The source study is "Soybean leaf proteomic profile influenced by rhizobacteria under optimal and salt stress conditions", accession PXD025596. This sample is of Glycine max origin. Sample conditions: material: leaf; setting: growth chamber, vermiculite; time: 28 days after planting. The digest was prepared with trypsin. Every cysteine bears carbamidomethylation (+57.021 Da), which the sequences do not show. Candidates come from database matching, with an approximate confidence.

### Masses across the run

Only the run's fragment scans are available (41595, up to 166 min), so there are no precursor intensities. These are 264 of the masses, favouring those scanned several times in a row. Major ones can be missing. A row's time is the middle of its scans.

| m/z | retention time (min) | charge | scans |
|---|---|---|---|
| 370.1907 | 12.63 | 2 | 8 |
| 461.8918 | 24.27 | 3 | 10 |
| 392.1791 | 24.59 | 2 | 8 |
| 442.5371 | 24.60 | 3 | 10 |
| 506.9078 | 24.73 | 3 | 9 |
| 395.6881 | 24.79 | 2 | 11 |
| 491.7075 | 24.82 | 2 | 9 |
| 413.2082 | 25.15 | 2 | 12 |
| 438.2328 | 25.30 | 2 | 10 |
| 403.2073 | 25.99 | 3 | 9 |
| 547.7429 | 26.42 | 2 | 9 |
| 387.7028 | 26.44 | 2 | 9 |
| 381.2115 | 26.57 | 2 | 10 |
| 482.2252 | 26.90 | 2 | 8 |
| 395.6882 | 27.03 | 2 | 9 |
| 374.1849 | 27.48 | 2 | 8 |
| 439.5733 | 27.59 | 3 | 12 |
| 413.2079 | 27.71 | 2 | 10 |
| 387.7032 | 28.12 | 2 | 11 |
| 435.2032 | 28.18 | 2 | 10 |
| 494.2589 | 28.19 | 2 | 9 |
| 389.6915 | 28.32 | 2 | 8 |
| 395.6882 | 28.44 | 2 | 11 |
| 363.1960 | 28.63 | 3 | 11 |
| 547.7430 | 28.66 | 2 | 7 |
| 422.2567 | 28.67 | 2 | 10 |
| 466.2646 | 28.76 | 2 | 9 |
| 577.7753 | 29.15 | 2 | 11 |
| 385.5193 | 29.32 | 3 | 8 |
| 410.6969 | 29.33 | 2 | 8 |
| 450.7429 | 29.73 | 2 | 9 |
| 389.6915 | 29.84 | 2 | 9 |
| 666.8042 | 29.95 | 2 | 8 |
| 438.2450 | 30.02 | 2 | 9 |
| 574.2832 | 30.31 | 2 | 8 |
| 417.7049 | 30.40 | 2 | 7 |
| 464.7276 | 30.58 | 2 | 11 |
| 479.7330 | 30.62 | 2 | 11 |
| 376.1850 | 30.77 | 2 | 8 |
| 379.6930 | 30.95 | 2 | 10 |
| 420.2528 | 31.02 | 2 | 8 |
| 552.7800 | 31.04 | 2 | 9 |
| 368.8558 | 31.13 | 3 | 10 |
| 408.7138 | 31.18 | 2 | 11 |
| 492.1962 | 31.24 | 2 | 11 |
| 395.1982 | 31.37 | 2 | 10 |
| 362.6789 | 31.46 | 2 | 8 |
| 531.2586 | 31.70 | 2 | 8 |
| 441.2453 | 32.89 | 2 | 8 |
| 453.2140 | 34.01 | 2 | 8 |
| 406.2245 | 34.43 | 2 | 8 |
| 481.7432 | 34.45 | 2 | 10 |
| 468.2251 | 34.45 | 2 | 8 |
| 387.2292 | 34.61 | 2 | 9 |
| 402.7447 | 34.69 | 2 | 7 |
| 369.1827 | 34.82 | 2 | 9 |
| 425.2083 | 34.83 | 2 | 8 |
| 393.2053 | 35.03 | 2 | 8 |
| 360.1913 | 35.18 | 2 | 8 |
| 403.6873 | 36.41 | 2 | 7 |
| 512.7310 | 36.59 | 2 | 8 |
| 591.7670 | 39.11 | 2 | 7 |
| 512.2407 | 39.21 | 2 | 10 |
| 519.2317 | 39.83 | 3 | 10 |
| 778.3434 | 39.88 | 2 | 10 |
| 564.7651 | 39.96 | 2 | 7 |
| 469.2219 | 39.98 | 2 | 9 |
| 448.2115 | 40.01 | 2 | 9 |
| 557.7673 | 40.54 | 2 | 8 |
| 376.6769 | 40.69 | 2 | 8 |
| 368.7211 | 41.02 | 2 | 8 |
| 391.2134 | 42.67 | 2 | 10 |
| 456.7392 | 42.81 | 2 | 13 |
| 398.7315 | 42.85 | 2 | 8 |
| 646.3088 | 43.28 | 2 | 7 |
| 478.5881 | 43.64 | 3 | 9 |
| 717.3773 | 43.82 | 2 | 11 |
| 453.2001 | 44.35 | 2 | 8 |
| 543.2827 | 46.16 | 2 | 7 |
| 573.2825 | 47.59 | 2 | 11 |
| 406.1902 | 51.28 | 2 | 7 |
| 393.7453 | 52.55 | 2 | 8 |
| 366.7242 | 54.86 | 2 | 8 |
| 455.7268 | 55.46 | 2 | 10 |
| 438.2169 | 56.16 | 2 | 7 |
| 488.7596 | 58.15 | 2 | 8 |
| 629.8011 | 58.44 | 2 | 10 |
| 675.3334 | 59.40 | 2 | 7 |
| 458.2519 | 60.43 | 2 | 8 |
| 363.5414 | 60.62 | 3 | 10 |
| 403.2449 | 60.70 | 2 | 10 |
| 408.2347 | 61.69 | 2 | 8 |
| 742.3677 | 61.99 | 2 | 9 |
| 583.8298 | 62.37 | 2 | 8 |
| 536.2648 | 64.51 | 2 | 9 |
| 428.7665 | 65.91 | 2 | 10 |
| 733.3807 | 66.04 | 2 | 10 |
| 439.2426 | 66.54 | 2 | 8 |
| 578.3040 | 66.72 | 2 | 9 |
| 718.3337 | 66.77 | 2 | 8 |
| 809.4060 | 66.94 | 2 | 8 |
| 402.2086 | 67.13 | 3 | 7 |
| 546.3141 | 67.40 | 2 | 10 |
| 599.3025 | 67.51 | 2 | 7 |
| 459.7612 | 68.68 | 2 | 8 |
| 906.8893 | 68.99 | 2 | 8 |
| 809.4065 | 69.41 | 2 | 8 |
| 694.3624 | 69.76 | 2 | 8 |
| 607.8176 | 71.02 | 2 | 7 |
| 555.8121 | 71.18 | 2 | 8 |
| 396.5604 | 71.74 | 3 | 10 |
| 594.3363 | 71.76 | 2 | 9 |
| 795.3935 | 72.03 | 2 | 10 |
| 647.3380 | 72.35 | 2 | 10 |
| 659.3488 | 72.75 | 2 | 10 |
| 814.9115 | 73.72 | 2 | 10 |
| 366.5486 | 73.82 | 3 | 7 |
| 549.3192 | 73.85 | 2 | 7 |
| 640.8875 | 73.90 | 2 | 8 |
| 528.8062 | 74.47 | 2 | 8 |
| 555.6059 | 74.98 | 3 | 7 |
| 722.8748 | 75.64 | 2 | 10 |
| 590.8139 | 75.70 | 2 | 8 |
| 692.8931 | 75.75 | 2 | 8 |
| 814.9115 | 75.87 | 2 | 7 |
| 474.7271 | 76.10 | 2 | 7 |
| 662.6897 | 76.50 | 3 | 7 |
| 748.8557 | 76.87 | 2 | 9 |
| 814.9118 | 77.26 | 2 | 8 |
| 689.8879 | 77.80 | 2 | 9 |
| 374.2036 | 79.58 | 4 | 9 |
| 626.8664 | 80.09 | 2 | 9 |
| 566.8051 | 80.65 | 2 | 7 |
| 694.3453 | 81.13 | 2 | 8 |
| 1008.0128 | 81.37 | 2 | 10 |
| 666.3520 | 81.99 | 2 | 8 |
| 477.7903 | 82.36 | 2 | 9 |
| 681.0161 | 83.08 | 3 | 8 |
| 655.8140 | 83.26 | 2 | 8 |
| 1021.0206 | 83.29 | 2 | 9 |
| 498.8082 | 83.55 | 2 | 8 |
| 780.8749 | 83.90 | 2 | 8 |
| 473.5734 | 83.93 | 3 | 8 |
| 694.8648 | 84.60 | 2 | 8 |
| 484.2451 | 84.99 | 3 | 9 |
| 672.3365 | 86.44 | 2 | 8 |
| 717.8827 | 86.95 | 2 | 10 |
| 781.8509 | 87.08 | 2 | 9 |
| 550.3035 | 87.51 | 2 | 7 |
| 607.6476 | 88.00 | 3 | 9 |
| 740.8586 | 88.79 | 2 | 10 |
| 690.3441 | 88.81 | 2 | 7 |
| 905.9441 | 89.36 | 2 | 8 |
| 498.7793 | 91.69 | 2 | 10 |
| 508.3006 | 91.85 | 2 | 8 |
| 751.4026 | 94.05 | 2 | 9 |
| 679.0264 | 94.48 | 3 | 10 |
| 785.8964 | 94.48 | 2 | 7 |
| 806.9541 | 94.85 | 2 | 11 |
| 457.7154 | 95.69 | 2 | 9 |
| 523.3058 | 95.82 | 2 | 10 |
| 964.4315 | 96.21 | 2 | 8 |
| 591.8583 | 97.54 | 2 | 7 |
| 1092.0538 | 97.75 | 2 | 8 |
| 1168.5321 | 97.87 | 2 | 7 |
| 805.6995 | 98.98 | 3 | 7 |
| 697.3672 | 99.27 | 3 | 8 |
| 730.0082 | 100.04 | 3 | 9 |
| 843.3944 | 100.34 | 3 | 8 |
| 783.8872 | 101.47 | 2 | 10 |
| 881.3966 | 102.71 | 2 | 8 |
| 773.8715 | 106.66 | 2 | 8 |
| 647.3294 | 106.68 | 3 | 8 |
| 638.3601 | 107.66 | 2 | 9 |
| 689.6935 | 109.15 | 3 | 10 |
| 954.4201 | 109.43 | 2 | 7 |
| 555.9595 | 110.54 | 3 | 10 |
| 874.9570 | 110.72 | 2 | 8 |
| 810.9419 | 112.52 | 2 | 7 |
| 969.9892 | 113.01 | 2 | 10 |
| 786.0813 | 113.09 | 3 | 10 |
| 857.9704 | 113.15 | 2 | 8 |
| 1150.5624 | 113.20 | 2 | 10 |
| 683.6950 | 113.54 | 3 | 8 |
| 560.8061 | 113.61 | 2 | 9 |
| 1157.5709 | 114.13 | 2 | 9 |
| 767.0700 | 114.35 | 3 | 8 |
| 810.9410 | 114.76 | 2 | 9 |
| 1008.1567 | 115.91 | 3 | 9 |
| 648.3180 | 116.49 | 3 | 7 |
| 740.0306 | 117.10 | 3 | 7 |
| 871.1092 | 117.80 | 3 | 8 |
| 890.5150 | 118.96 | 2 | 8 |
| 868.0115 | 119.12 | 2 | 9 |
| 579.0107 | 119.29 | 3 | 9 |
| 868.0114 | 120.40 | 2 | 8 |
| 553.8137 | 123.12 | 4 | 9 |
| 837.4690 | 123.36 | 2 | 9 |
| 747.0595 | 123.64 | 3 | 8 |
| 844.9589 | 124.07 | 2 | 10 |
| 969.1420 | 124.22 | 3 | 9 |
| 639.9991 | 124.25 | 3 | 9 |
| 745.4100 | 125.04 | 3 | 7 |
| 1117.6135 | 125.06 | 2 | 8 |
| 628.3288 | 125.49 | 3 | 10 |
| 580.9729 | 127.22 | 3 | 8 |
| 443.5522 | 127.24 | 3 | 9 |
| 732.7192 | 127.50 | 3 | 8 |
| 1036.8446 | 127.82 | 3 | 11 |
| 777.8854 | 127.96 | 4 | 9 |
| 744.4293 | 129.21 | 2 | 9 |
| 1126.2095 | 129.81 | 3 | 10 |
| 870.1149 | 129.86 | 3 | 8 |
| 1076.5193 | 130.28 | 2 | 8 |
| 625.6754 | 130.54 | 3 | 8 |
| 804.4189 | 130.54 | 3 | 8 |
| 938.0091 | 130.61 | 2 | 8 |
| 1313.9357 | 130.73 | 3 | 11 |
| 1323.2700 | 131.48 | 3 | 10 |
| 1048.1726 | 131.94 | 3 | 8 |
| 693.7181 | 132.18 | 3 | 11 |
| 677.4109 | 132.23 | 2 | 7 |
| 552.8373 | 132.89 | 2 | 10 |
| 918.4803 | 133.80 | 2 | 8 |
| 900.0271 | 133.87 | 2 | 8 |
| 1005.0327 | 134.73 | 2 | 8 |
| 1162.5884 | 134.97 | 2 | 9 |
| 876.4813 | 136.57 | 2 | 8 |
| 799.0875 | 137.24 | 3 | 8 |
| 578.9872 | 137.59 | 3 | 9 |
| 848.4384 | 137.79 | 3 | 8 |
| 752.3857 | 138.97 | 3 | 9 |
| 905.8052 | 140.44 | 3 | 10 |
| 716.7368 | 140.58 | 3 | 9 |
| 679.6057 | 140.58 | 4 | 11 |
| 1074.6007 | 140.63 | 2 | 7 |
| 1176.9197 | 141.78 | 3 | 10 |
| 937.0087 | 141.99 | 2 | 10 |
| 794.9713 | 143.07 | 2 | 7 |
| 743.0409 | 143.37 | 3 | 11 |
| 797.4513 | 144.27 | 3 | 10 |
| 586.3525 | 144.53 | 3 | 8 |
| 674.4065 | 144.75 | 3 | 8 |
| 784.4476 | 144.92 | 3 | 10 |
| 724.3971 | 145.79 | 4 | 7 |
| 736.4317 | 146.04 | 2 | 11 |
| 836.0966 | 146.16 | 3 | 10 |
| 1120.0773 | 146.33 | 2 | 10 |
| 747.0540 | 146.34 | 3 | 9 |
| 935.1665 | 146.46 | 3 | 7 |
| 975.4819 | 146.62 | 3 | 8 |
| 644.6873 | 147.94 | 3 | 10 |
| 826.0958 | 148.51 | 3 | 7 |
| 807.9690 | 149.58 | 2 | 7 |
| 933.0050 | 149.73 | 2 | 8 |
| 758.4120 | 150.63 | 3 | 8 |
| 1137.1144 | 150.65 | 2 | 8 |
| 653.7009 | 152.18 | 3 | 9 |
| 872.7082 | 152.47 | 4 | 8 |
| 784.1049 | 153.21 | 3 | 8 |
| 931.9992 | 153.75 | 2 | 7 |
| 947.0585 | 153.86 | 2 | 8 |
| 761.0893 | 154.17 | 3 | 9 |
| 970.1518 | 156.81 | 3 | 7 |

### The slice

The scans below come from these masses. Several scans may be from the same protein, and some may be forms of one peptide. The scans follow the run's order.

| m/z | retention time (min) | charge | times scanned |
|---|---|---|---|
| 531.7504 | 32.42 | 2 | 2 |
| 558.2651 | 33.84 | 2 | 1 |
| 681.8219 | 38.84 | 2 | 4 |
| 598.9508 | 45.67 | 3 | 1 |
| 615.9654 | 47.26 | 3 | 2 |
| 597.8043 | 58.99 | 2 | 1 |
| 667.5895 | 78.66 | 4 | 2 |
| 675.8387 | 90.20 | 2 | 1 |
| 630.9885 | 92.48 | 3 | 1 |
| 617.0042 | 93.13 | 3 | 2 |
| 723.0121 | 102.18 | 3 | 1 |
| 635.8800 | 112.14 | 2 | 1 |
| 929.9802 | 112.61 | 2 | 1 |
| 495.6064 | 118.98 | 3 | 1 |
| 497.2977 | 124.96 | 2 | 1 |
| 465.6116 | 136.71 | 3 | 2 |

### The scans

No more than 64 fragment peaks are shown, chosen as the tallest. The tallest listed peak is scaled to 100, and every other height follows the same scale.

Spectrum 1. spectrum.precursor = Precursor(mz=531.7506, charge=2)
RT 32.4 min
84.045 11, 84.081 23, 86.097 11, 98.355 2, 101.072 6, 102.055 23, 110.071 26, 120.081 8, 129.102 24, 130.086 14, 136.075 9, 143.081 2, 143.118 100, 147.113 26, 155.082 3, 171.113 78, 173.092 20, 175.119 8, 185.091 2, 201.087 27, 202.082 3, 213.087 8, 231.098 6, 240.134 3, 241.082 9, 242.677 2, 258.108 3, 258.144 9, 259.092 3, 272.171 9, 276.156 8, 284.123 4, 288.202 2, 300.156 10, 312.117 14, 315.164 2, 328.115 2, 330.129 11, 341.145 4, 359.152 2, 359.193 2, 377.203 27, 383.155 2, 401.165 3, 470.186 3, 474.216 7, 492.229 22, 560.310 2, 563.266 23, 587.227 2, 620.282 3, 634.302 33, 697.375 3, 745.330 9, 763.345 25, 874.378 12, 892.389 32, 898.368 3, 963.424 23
Plausible peptides:
1. VAEEAADTEK (confidence 0.99)
Protein: a variant or close relative of MBD domain-containing protein (LOC100776785, C6TKN4)
Fragment matches:
  147.113 y1
  276.156 y2
  377.203 y3
  492.229 y4
  563.266 y5
  634.302 y6
  763.345 y7
  892.389 y8
  963.424 y9
  171.113 b2
  300.156 b3
  129.102 y1-H2O
  130.086 y1-NH3
  258.144 y2-H2O
  359.193 y3-H2O
  474.216 y4-H2O
  745.330 y7-H2O
  874.378 y8-H2O
  143.118 a2
  143.081 AA internal
  173.092 AE-CO internal
  201.087 AE internal
  213.087 TE-H2O internal
  231.098 TE internal
  241.082 EE-H2O internal
  258.108 AAD internal
  259.092 EE internal
  312.117 AEE-H2O internal
  330.129 AEE internal
  401.165 AEEA internal
  84.045 imm. E-H2O
  84.081 imm. K-NH3
  102.055 imm. E

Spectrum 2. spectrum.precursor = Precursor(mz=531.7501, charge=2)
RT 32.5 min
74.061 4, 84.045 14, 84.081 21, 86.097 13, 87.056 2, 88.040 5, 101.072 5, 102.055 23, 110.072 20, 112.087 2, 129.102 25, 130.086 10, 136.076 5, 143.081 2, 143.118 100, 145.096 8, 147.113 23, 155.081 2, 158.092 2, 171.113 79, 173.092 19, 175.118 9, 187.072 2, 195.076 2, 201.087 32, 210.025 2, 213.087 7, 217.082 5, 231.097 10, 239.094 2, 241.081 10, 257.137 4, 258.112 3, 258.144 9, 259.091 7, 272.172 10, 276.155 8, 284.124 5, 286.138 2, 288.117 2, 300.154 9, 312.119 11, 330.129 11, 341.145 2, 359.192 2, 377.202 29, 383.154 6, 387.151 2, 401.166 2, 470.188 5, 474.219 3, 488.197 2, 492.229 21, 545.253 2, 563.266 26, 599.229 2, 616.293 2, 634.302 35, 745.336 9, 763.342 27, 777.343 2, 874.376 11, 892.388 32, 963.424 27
The same precursor as scan 1 and at about the same time. Recurring here: scan 1's y2, y3, y4, y5, y6, y7, y8 and y9.
Plausible peptides:
1. VAEEAADTEK (confidence 0.99)
Protein: a variant or close relative of MBD domain-containing protein (LOC100776785, C6TKN4)
Fragment matches:
  147.113 y1
  276.155 y2
  377.202 y3
  492.229 y4
  563.266 y5
  634.302 y6
  763.342 y7
  892.388 y8
  963.424 y9
  171.113 b2
  300.154 b3
  129.102 y1-H2O
  130.086 y1-NH3
  258.144 y2-H2O
  359.192 y3-H2O
  474.219 y4-H2O
  545.253 y5-H2O
  616.293 y6-H2O
  745.336 y7-H2O
  874.376 y8-H2O
  143.118 a2
  143.081 AA internal
  173.092 AE-CO internal
  187.072 AD internal
  201.087 AE internal
  213.087 TE-H2O internal
  217.082 DT internal
  231.097 TE internal
  241.081 EE-H2O internal
  259.091 EE internal
  288.117 ADT internal
  312.119 AEE-H2O internal
  330.129 AEE internal
  387.151 EAAD internal
  401.166 AEEA internal
  74.061 imm. T
  84.045 imm. E-H2O
  84.081 imm. K-NH3
  88.040 imm. D
  102.055 imm. E

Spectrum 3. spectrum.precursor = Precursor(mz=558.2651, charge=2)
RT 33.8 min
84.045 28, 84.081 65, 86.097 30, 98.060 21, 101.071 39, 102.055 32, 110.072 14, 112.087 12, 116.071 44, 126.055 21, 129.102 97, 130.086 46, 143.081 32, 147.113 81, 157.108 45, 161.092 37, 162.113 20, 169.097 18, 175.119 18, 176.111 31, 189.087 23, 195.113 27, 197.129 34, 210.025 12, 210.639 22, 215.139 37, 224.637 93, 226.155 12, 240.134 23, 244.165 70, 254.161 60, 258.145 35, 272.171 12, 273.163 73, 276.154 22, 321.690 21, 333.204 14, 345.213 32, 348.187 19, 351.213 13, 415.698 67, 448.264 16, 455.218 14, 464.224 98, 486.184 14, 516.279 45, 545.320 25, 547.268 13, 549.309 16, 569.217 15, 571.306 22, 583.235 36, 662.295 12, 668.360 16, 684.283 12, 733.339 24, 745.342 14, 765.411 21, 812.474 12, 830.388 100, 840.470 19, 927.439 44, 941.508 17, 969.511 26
Plausible peptides:
1. STPPADSDTPK (confidence 0.99)
Protein: MBD domain-containing protein (LOC100776785, C6TKN4)
Fragment matches:
  147.113 y1
  244.165 y2
  345.213 y3
  547.268 y5
  662.295 y6
  733.339 y7
  830.388 y8
  415.698 y8^2
  927.439 y9
  464.224 y9^2
  189.087 b2
  129.102 y1-H2O
  130.086 y1-NH3
  226.155 y2-H2O
  455.218 y9-H2O^2
  161.092 a2
  258.145 a3
  486.184 PADSD internal
  583.235 PPADSD internal
  84.081 imm. K-NH3
Likely also present: RPPPPPPTEK/2 at m/z 558.31, with b2 254.161, y2 276.154, b3 351.213, b4 448.264, b5 545.320, y5 571.306, y6 668.360, y7 765.411, b8 840.470, b9 969.511

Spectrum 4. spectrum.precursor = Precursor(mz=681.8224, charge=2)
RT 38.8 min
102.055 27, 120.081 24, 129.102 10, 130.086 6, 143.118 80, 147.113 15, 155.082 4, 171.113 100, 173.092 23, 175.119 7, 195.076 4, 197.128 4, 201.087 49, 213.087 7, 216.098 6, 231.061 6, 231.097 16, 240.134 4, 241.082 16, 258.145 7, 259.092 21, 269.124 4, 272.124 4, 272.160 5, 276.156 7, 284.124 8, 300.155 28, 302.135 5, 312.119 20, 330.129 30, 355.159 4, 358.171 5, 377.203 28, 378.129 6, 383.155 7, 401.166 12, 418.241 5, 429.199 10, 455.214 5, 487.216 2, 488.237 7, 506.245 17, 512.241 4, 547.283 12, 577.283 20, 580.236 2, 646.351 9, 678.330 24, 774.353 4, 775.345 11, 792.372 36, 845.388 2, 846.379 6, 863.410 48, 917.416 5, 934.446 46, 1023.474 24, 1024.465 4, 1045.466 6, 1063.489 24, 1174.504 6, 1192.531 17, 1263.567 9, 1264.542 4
Plausible peptides:
1. VAEEAANTAETEK (confidence 0.99)
Protein: MBD domain-containing protein (LOC100776785, C6TKN4)
Fragment matches:
  147.113 y1
  276.156 y2
  377.203 y3
  506.245 y4
  577.283 y5
  678.330 y6
  792.372 y7
  863.410 y8
  934.446 y9
  1063.489 y10
  1192.531 y11
  1263.567 y12
  171.113 b2
  300.155 b3
  429.199 b4
  129.102 y1-H2O
  130.086 y1-NH3
  258.145 y2-H2O
  488.237 y4-H2O
  775.345 y7-NH3
  846.379 y8-NH3
  917.416 y9-NH3
  143.118 a2
  272.160 a3
  155.082 TA-H2O internal
  173.092 TA internal
  201.087 AE internal
  213.087 ET-H2O internal
  216.098 NT internal
  231.097 ET internal
  241.082 EE-H2O internal
  259.092 EE internal
  272.124 EAA internal
  284.124 TAE-H2O internal
  302.135 TAE internal
  312.119 AEE-H2O internal
  330.129 AEE internal
  358.171 AANT internal
  401.166 AEEA internal
  102.055 imm. E

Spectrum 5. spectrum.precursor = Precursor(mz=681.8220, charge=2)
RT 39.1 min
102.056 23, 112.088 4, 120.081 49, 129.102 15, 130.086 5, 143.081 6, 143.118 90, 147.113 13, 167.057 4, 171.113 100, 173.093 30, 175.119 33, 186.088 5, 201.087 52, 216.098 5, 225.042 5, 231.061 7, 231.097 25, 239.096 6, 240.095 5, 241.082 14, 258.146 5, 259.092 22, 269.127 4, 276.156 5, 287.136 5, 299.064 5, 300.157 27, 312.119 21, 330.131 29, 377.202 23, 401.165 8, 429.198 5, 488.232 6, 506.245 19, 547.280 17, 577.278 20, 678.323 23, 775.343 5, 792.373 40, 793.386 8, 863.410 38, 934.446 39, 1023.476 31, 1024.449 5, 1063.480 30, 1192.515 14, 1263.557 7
Same precursor as scan 4 and at about the same time. The peaks in common include that scan's y4, y5, y6, y7, y8, y9, y10 and y12.
Plausible peptides:
1. VAEEAANTAETEK (confidence 0.99)
Protein: MBD domain-containing protein (LOC100776785, C6TKN4)
Fragment matches:
  147.113 y1
  276.156 y2
  377.202 y3
  506.245 y4
  577.278 y5
  678.323 y6
  792.373 y7
  863.410 y8
  934.446 y9
  1063.480 y10
  1263.557 y12
  171.113 b2
  300.157 b3
  429.198 b4
  129.102 y1-H2O
  130.086 y1-NH3
  258.146 y2-H2O
  488.232 y4-H2O
  775.343 y7-NH3
  143.118 a2
  143.081 AA internal
  173.093 TA internal
  186.088 AN internal
  201.087 AE internal
  216.098 NT internal
  231.097 ET internal
  241.082 EE-H2O internal
  259.092 EE internal
  269.127 ANT-H2O internal
  287.136 ANT internal
  312.119 AEE-H2O internal
  330.131 AEE internal
  401.165 AEEA internal
  102.056 imm. E

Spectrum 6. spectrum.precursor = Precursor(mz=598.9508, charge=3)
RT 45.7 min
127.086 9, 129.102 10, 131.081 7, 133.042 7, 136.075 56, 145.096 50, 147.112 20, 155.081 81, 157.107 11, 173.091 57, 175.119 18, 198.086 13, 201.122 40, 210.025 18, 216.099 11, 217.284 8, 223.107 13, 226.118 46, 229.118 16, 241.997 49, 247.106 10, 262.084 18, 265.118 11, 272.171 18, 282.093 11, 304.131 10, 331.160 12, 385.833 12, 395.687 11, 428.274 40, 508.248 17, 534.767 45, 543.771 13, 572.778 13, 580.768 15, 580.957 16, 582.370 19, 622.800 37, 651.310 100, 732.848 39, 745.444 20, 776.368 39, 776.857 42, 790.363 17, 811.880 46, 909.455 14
Plausible peptides:
1. ATASYGTGASGAAEGDRPR (confidence 0.99)
Protein: Peptidyl-prolyl cis-trans isomerase (LOC100779438, I1M753)
Fragment matches:
  175.119 y1
  272.171 y2
  428.274 y3
  508.248 y10^2
  543.771 y11^2
  622.800 y13^2
  651.310 y14^2
  732.848 y15^2
  776.368 y16^2
  811.880 y17^2
  173.091 b2
  331.160 b4
  157.107 y1-H2O
  534.767 y11-H2O^2
  155.081 b2-H2O
  226.118 b3-H2O
  145.096 a2
  198.086 GTG-H2O internal
  216.099 GTG internal
  136.075 imm. Y

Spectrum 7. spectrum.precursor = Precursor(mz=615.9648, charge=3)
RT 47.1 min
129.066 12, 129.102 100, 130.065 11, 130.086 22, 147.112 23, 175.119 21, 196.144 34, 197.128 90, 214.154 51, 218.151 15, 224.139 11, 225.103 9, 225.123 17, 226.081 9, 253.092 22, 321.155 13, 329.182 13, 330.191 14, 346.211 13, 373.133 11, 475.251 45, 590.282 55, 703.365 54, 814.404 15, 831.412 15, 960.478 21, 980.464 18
Plausible peptides:
1. QLENGDKTEQIDEQAK (confidence 0.99)
Protein: MBD domain-containing protein (LOC100776785, C6TKN4)
Fragment matches:
  147.112 y1
  218.151 y2
  346.211 y3
  475.251 y4
  590.282 y5
  703.365 y6
  831.412 y7
  960.478 y8
  129.102 y1-H2O
  130.086 y1-NH3
  329.182 y3-NH3
  814.404 y7-NH3
  224.139 b2-H2O
  225.123 b2-NH3
  214.154 a2

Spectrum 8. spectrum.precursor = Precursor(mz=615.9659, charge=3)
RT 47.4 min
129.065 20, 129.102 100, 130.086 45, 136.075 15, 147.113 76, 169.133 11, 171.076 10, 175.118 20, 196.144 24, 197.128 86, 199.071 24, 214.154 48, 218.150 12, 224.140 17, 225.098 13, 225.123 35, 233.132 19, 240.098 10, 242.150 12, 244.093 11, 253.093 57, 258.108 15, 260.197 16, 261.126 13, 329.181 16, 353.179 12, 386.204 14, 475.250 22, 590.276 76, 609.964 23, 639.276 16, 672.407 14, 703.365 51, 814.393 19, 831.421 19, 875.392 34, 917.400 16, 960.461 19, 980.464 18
Same precursor as scan 7 and at about the same time. The peaks in common include scan 7's y1, y2, y4, y5, y6, y7 and y8.
Plausible peptides:
1. QLENGDKTEQIDEQAK (confidence 0.99)
Protein: MBD domain-containing protein (LOC100776785, C6TKN4)
Fragment matches:
  147.113 y1
  218.150 y2
  475.250 y4
  590.276 y5
  703.365 y6
  831.421 y7
  960.461 y8
  242.150 b2
  129.102 y1-H2O
  130.086 y1-NH3
  329.181 y3-NH3
  814.393 y7-NH3
  224.140 b2-H2O
  225.123 b2-NH3
  353.179 b3-H2O
  639.276 b6-H2O
  214.154 a2
  609.964 parent-H2O^3
  240.098 EQ-H2O internal
  244.093 EN internal
  258.108 EQ internal

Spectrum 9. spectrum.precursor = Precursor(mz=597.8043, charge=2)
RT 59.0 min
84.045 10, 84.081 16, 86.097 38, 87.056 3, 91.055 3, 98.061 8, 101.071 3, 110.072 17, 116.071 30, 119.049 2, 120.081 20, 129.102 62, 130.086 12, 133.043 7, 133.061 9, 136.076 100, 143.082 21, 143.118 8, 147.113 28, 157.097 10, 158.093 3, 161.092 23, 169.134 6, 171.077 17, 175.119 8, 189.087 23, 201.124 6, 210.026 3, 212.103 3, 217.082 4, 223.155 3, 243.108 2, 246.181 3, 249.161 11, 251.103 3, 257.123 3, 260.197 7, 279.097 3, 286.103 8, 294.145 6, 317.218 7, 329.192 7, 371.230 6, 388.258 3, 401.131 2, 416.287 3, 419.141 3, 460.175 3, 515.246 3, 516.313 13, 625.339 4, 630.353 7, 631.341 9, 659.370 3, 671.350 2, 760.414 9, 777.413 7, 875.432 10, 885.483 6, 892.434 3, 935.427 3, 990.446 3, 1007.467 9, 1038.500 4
Plausible peptides:
1. GVYDTQDVAVK (confidence 0.99)
Protein: non-specific serine/threonine protein kinase (LOC100788033, I1MTI4)
Fragment matches:
  147.113 y1
  246.181 y2
  317.218 y3
  416.287 y4
  659.370 y6
  760.414 y7
  1038.500 y9
  157.097 b2
  130.086 y1-NH3
  129.102 a2
  84.045 imm. Q-NH3
  84.081 imm. K-NH3
  101.071 imm. Q
  136.076 imm. Y
Likely also present: STDDFNGAQLK/2 at m/z 598.29, with b2 189.087, y2 260.197, y3 388.258, b4 419.141, y5 516.313, y6 630.353

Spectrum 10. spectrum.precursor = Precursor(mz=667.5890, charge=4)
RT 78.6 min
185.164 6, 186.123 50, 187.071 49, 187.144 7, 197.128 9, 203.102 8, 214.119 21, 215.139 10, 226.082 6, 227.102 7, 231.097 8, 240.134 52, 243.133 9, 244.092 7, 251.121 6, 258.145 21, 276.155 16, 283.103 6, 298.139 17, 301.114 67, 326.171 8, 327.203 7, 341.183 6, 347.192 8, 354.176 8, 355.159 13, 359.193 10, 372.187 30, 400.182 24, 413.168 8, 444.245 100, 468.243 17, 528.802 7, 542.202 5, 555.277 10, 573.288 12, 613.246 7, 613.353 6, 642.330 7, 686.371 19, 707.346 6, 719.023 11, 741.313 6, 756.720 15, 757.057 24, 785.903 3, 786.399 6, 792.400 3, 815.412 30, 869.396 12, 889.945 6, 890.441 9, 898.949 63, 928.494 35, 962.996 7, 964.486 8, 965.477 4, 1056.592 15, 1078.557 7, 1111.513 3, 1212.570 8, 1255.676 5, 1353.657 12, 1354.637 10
Plausible peptides:
1. GENVITEKPEGEEAQKLEIEPAEK (confidence 0.99)
Protein: a variant or close relative of MBD domain-containing protein (LOC100776785, C6TKN4)
Fragment matches:
  276.155 y2
  347.192 y3
  444.245 y4
  573.288 y5
  686.371 y6
  815.412 y7
  928.494 y8
  1056.592 y9
  528.802 y9^2
  1255.676 y11
  785.903 y14^2
  898.949 y16^2
  962.996 y17^2
  642.330 y17^3
  719.023 y19^3
  756.720 y20^3
  187.071 b2
  301.114 b3
  400.182 b4
  258.145 y2-H2O
  555.277 y5-H2O
  889.945 y16-H2O^2
  890.441 y16-NH3^2
  283.103 b3-H2O
  372.187 a4
  186.123 NV-CO internal
  187.144 IT-CO internal
  197.128 IT-H2O internal
  203.102 TE-CO internal
  214.119 NV internal
  215.139 IT internal
  226.082 EN-H2O internal
  227.102 PE internal
  231.097 TE internal
  243.133 LE internal
  244.092 EN internal
  298.139 EPA internal
  327.203 NVI internal
  341.183 TEK-H2O internal
  359.193 TEK internal
  413.168 PEGE internal
  613.246 PEGEEA internal
  757.057 y20^3 M+1
  786.399 y14^2 M+1

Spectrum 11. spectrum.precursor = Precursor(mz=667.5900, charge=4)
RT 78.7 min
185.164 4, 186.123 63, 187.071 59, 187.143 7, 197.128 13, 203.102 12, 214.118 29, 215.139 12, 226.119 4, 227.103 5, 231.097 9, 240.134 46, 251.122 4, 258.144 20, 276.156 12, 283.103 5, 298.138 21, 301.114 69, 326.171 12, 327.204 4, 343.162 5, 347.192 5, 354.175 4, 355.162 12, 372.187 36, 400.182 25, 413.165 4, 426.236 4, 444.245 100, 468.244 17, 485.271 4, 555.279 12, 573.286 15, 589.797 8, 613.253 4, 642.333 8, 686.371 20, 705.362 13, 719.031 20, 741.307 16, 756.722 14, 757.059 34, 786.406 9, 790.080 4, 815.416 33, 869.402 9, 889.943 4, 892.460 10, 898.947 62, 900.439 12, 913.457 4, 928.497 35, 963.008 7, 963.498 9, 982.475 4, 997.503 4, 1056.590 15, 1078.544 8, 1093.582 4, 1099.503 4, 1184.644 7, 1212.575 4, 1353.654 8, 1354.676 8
Same precursor as scan 10 and at about the same time. The peaks in common include that scan's y6, y7, y8, y9, y16^2, y17^3, y19^3 and y20^3.
Plausible peptides:
1. GENVITEKPEGEEAQKLEIEPAEK (confidence 0.99)
Protein: a variant or close relative of MBD domain-containing protein (LOC100776785, C6TKN4)
Fragment matches:
  276.156 y2
  347.192 y3
  444.245 y4
  573.286 y5
  686.371 y6
  815.416 y7
  928.497 y8
  1056.590 y9
  1184.644 y10
  898.947 y16^2
  642.333 y17^3
  719.031 y19^3
  756.722 y20^3
  187.071 b2
  301.114 b3
  400.182 b4
  258.144 y2-H2O
  426.236 y4-H2O
  555.279 y5-H2O
  889.943 y16-H2O^2
  283.103 b3-H2O
  982.475 b18-H2O^2
  372.187 a4
  186.123 NV-CO internal
  187.143 IT-CO internal
  197.128 IT-H2O internal
  203.102 TE-CO internal
  214.118 NV internal
  215.139 IT internal
  227.103 PE internal
  231.097 TE internal
  298.138 EPA internal
  327.204 NVI internal
  343.162 ENV internal
  413.165 PEGE internal
  757.059 y20^3 M+1

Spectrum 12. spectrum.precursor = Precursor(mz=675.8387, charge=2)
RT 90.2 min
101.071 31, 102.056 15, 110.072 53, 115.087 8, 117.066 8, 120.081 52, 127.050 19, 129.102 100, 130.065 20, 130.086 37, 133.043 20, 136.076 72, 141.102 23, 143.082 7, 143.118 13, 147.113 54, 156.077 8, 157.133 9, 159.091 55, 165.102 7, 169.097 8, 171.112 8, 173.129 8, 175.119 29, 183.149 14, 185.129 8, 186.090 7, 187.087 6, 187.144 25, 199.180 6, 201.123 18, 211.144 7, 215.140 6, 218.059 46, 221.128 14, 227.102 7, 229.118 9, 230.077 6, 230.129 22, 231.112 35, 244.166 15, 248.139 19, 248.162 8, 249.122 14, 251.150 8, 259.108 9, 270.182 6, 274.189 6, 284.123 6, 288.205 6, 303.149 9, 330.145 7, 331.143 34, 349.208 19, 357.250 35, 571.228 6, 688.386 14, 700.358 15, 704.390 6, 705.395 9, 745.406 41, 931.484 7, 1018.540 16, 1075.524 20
Plausible peptides:
1. QFGSWGPEITTK (confidence 0.99)
Protein: Peptidyl-prolyl cis-trans isomerase (LOC100779438, I1M753)
Fragment matches:
  147.113 y1
  248.162 y2
  349.208 y3
  688.386 y6
  745.406 y7
  931.484 y8
  1018.540 y9
  1075.524 y10
  129.102 y1-H2O
  130.086 y1-NH3
  259.108 b2-NH3
  101.071 a1
  248.139 a2
  284.123 GPE internal
  102.056 imm. E
  120.081 imm. F
  159.091 imm. W

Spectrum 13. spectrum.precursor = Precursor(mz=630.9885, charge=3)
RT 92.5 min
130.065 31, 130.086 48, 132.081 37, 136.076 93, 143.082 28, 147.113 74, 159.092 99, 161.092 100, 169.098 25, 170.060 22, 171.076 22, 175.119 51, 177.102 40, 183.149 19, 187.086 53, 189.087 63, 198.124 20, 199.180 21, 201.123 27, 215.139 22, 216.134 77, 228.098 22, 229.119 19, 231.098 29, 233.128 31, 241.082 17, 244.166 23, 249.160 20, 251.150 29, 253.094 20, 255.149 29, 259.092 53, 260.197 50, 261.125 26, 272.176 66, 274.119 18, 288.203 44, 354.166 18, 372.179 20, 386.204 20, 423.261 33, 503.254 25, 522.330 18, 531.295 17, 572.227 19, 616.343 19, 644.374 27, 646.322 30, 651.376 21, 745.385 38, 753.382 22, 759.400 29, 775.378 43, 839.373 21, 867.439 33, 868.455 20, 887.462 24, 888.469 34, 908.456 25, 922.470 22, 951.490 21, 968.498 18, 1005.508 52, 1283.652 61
Plausible peptides:
1. TSGFSKPAFTSEEVYLK (confidence 0.99)
Protein: Heat shock 70 kDa protein 17 (LOC100788296, A0A0R0EJN3)
Fragment matches:
  147.113 y1
  260.197 y2
  423.261 y3
  522.330 y4
  651.376 y5
  867.439 y7
  968.498 y8
  1283.652 y11
  189.087 b2
  130.086 y1-NH3
  171.076 b2-H2O
  228.098 b3-H2O
  161.092 a2
  136.076 imm. Y

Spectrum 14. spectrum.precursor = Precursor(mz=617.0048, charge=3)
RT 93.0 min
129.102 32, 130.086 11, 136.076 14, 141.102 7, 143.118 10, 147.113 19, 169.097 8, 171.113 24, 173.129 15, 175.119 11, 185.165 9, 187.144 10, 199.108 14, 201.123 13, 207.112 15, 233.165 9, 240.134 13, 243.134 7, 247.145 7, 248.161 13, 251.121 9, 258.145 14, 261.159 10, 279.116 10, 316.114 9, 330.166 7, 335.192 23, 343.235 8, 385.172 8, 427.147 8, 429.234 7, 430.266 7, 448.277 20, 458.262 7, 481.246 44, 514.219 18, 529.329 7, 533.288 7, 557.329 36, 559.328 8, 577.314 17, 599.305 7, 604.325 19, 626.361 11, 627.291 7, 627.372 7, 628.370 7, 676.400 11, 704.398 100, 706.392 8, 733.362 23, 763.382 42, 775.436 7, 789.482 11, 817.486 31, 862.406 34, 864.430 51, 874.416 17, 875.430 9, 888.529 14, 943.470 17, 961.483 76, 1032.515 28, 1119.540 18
Plausible peptides:
1. KSEIVFIAPTGEEISTK (confidence 0.99)
Protein: MBD domain-containing protein (LOC100776785, C6TKN4)
Fragment matches:
  147.113 y1
  248.161 y2
  335.192 y3
  448.277 y4
  577.314 y5
  763.382 y7
  864.430 y8
  961.483 y9
  481.246 y9^2
  1032.515 y10
  458.262 b4
  557.329 b5
  704.398 b6
  817.486 b7
  129.102 y1-H2O
  130.086 y1-NH3
  430.266 y4-H2O
  943.470 y9-H2O
  199.108 b2-NH3
  676.400 a6
  789.482 a7
  141.102 AP-CO internal
  169.097 AP internal
  173.129 IS-CO internal
  201.123 IS internal
  233.165 FI-CO internal
  243.134 EI internal
  247.145 VF internal
  261.159 FI internal
  316.114 GEE internal
  330.166 SEI internal
  385.172 PTGE internal
  429.234 SEIV internal
  514.219 PTGEE internal

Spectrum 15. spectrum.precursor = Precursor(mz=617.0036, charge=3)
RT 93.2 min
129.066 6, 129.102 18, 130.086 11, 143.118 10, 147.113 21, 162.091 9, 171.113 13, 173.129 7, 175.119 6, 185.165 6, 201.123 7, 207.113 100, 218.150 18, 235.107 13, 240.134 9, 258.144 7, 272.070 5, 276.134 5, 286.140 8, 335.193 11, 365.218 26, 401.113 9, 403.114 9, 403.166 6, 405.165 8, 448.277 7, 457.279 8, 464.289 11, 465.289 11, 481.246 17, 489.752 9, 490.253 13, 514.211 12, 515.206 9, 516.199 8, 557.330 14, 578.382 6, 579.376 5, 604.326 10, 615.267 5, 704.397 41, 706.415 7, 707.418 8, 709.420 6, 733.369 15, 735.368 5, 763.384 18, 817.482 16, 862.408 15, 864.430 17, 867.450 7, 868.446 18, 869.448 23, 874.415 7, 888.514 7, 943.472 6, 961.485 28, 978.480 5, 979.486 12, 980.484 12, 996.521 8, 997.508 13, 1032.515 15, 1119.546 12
Same precursor as scan 14 and at about the same time. Shared peaks include that scan's y1, y3, y4, y7, y8, y9, y9^2 and y10.
Plausible peptides:
1. KSEIVFIAPTGEEISTK (confidence 0.98)
Protein: MBD domain-containing protein (LOC100776785, C6TKN4)
Fragment matches:
  147.113 y1
  335.193 y3
  448.277 y4
  763.384 y7
  864.430 y8
  961.485 y9
  481.246 y9^2
  1032.515 y10
  557.330 b5
  704.397 b6
  817.482 b7
  888.514 b8
  129.102 y1-H2O
  130.086 y1-NH3
  943.472 y9-H2O
  514.211 PTGEE internal

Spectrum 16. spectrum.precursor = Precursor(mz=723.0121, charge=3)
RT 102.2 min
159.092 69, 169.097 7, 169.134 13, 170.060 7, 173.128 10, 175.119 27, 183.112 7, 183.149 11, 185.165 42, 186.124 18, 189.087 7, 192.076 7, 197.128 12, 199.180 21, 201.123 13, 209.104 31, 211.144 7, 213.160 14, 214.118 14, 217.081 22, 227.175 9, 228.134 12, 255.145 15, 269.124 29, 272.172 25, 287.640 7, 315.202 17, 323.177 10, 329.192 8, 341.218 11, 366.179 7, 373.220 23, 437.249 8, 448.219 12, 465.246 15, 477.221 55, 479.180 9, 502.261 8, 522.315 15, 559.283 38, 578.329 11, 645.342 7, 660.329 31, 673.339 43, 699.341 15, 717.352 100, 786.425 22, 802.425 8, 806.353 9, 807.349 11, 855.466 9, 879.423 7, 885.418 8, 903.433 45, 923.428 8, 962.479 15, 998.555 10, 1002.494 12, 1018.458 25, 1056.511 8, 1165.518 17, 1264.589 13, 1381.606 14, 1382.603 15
Plausible peptides:
1. AHPGNPVISEFDWGTGETPR (confidence 0.99)
Protein: MBD domain-containing protein (LOC100776785, C6TKN4)
Fragment matches:
  175.119 y1
  272.172 y2
  373.220 y3
  502.261 y4
  559.283 y5
  660.329 y6
  717.352 y7
  903.433 y8
  1018.458 y9
  1165.518 y10
  1381.606 y12
  209.104 b2
  477.221 b5
  287.640 b6^2
  673.339 b7
  786.425 b8
  1002.494 b10
  1264.589 b12
  255.145 y2-NH3
  699.341 y7-H2O
  885.418 y8-H2O
  645.342 a7
  169.134 PV-CO internal
  173.128 IS-CO internal
  183.112 IS-H2O internal
  185.165 VI-CO internal
  189.087 SE-CO internal
  197.128 PV internal
  201.123 IS internal
  213.160 VI internal
  217.081 SE internal
  269.124 PGN internal
  366.179 PGNP internal
  465.246 PGNPV internal
  479.180 SEFD internal
  578.329 PGNPVI internal
  159.092 imm. W
  1382.603 y12 M+1

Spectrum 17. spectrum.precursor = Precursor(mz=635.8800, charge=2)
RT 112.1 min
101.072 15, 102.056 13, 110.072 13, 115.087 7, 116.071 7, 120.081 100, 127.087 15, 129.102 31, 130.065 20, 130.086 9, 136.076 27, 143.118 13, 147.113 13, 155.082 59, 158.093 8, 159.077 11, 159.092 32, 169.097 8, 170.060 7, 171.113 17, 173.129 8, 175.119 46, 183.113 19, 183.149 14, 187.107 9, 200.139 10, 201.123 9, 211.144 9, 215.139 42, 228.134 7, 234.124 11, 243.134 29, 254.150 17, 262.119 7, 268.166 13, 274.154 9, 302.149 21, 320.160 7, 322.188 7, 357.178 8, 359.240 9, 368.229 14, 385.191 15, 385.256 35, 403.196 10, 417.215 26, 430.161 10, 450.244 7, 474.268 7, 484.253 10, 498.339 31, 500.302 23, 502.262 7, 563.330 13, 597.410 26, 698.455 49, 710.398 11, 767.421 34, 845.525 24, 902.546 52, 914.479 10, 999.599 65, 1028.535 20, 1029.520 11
Plausible peptides:
1. ASLPGFTVLPLR (confidence 0.99)
Protein: Peptidyl-prolyl cis-trans isomerase (LOC100779438, I1M753)
Fragment matches:
  175.119 y1
  385.256 y3
  498.339 y4
  597.410 y5
  698.455 y6
  845.525 y7
  902.546 y8
  999.599 y9
  500.302 y9^2
  159.077 b2
  158.093 y1-NH3
  368.229 y3-NH3
  254.150 b3-H2O
  127.087 PG-CO internal
  155.082 PG internal
  173.129 SL-CO internal
  183.113 SL-H2O internal
  183.149 LP-CO internal
  201.123 SL internal
  211.144 LP internal
  268.166 LPG internal
  302.149 PGF internal
  403.196 PGFT internal
  502.262 PGFTV internal
  120.081 imm. F

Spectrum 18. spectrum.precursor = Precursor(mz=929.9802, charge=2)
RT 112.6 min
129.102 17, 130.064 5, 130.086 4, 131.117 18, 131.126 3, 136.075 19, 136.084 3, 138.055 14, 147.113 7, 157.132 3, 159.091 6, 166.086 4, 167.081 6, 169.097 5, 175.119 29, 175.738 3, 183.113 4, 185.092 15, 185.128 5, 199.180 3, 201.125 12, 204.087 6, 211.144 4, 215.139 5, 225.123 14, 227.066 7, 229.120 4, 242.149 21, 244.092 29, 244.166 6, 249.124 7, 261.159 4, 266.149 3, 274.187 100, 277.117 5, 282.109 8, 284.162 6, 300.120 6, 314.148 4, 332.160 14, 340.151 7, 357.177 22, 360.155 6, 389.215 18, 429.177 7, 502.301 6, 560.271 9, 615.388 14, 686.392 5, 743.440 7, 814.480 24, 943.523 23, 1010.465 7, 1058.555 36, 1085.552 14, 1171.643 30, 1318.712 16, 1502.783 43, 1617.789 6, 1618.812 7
Plausible peptides:
1. IQDPSFLDEAQLIDVR (confidence 0.99)
Protein: Peptidyl-prolyl cis-trans isomerase (LOC100779438, I1M753)
Fragment matches:
  175.119 y1
  274.187 y2
  389.215 y3
  502.301 y4
  615.388 y5
  743.440 y6
  814.480 y7
  943.523 y8
  1058.555 y9
  1171.643 y10
  1318.712 y11
  1502.783 y13
  1617.789 y14
  242.149 b2
  357.177 b3
  225.123 b2-NH3
  340.151 b3-NH3
  167.081 PS-H2O internal
  185.092 PS internal
  201.125 LD-CO internal
  229.120 LD internal
  244.092 QD internal
  261.159 FL internal
  282.109 DPS-H2O internal
  300.120 DPS internal
  314.148 PSF-H2O internal
  332.160 PSF internal
  560.271 PSFLD internal

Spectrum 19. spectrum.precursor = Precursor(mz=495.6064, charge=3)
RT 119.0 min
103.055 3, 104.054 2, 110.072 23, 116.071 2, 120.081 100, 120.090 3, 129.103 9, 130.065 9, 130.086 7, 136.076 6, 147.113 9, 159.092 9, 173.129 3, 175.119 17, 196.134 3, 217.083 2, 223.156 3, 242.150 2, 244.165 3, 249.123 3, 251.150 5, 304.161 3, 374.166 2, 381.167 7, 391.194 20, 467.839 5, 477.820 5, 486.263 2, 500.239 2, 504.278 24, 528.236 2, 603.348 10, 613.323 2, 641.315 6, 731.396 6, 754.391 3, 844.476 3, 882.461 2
Plausible peptides:
1. FGWHLLQVLSER (confidence 0.99)
Protein: Peptidyl-prolyl cis-trans isomerase (LOC100779438, I1M753)
Fragment matches:
  175.119 y1
  304.161 y2
  391.194 y3
  504.278 y4
  603.348 y5
  731.396 y6
  844.476 y7
  528.236 b4
  641.315 b5
  754.391 b6
  882.461 b7
  374.166 y3-NH3
  486.263 y4-H2O
  500.239 a4
  613.323 a5
  217.083 SE internal
  223.156 HL-CO internal
  242.150 LQ internal
  251.150 HL internal
  381.167 GWH internal
  110.072 imm. H
  120.081 imm. F
  159.092 imm. W

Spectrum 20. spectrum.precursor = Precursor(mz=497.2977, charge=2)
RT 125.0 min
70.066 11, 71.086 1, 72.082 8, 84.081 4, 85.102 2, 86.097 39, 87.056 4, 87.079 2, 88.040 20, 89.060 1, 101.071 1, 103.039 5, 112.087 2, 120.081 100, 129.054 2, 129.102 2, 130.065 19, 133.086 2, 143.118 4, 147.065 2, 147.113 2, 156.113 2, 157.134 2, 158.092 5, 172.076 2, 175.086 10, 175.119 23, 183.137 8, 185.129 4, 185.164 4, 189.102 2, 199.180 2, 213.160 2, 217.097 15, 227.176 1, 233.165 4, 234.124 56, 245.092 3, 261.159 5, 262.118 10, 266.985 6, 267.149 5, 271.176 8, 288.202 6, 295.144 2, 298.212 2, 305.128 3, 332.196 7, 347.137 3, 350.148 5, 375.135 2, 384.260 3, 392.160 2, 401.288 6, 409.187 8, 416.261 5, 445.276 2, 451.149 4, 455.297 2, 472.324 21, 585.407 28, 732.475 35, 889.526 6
Plausible peptides:
1. NFFLALLR (confidence 0.99)
Protein: NAD(P)H-quinone oxidoreductase subunit 5, chloroplastic (ndhF, Q2PMM9)
Fragment matches:
  175.119 y1
  288.202 y2
  401.288 y3
  472.324 y4
  585.407 y5
  732.475 y6
  262.118 b2
  409.187 b3
  158.092 y1-NH3
  271.176 y2-NH3
  384.260 y3-NH3
  455.297 y4-NH3
  245.092 b2-NH3
  392.160 b3-NH3
  87.056 a1
  234.124 a2
  157.134 LA-CO internal
  185.129 LA internal
  199.180 LL-CO internal
  227.176 LL internal
  233.165 FL-CO internal
  261.159 FL internal
  267.149 FF-CO internal
  295.144 FF internal
  298.212 LAL internal
  332.196 FLA internal
  86.097 imm. L/I
  112.087 imm. R-NH3
  120.081 imm. F

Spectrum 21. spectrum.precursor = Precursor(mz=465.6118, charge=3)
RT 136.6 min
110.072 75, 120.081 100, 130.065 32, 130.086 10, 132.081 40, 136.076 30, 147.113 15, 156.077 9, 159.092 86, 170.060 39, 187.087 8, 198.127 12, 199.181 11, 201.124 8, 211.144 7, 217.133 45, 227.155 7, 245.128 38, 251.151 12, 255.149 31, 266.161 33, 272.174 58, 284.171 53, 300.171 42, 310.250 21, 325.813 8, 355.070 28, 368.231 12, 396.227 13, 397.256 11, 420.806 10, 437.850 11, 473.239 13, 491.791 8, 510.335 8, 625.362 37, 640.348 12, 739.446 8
Plausible peptides:
1. WLIPFIDLLHK (confidence 0.99)
Protein: NAD(P)H-quinone oxidoreductase subunit 5, chloroplastic (ndhF, Q2PMM9)
Fragment matches:
  147.113 y1
  284.171 y2
  397.256 y3
  510.335 y4
  625.362 y5
  491.791 y8^2
  300.171 b2
  130.086 y1-NH3
  266.161 y2-H2O
  272.174 a2
  211.144 IP internal
  217.133 PF-CO internal
  245.128 PF internal
  251.151 LH internal
  473.239 PFID internal
  110.072 imm. H
  120.081 imm. F
  159.092 imm. W

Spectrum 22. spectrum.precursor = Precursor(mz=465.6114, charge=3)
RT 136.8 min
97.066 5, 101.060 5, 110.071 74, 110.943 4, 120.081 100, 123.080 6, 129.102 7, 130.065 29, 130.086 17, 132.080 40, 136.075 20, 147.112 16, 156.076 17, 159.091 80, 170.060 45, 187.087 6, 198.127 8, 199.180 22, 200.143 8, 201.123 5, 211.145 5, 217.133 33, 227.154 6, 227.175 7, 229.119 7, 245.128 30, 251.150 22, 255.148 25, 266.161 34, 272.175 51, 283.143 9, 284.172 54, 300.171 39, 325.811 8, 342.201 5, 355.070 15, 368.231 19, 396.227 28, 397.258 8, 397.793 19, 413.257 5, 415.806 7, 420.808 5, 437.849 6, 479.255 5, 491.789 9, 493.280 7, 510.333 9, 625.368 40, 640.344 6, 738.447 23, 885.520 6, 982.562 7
The same precursor as scan 21 and at about the same time. Recurring here: scan 21's b2, y1, y2, y3, y4, y5 and y8^2.
Plausible peptides:
1. WLIPFIDLLHK (confidence 0.99)
Protein: NAD(P)H-quinone oxidoreductase subunit 5, chloroplastic (ndhF, Q2PMM9)
Fragment matches:
  147.112 y1
  284.172 y2
  397.258 y3
  510.333 y4
  625.368 y5
  738.447 y6
  885.520 y7
  982.562 y8
  491.789 y8^2
  300.171 b2
  413.257 b3
  129.102 y1-H2O
  130.086 y1-NH3
  266.161 y2-H2O
  272.175 a2
  199.180 LI-CO internal
  201.123 ID-CO internal
  211.145 IP internal
  217.133 PF-CO internal
  227.175 LI internal
  229.119 ID internal
  245.128 PF internal
  251.150 LH internal
  342.201 IDL internal
  110.071 imm. H
  120.081 imm. F
  159.091 imm. W

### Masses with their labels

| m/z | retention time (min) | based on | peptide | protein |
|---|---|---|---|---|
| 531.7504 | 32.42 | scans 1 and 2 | VAEEAADTEK | a variant or close relative of MBD domain-containing protein (C6TKN4) |
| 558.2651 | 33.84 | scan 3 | STPPADSDTPK | MBD domain-containing protein (C6TKN4) |
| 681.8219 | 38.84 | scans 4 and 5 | VAEEAANTAETEK | MBD domain-containing protein (C6TKN4) |
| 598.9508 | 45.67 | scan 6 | ATASYGTGASGAAEGDRPR | Peptidyl-prolyl cis-trans isomerase (I1M753) |
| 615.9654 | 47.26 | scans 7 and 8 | QLENGDKTEQIDEQAK | MBD domain-containing protein (C6TKN4) |
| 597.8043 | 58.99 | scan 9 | GVYDTQDVAVK | non-specific serine/threonine protein kinase (I1MTI4) |
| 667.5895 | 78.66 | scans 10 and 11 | GENVITEKPEGEEAQKLEIEPAEK | a variant or close relative of MBD domain-containing protein (C6TKN4) |
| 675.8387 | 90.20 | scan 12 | QFGSWGPEITTK | Peptidyl-prolyl cis-trans isomerase (I1M753) |
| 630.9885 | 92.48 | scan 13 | TSGFSKPAFTSEEVYLK | Heat shock 70 kDa protein 17 (A0A0R0EJN3) |
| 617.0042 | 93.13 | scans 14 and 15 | KSEIVFIAPTGEEISTK | MBD domain-containing protein (C6TKN4) |
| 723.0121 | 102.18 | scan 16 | AHPGNPVISEFDWGTGETPR | MBD domain-containing protein (C6TKN4) |
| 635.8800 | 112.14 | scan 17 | ASLPGFTVLPLR | Peptidyl-prolyl cis-trans isomerase (I1M753) |
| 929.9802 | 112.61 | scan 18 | IQDPSFLDEAQLIDVR | Peptidyl-prolyl cis-trans isomerase (I1M753) |
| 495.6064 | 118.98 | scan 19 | FGWHLLQVLSER | Peptidyl-prolyl cis-trans isomerase (I1M753) |
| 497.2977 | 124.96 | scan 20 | NFFLALLR | ndhF |
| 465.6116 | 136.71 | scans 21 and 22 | WLIPFIDLLHK | ndhF |

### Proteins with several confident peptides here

- Scans 1, 2, 3, 4, 5, 7, 8, 10, 11, 14, 15 and 16: 7 peptides of MBD domain-containing protein (LOC100776785, C6TKN4) or of its close relatives.
- Scans 6, 12, 17, 18 and 19: 5 peptides of Peptidyl-prolyl cis-trans isomerase (LOC100779438, I1M753). These scans cover residues 66-84, 164-175, 192-207 and 215-238 of its 291 residues.
- Scans 20, 21 and 22: 2 peptides of NAD(P)H-quinone oxidoreductase subunit 5, chloroplastic (ndhF, Q2PMM9). These scans cover residues 492-499 and 586-596 of its 750 residues.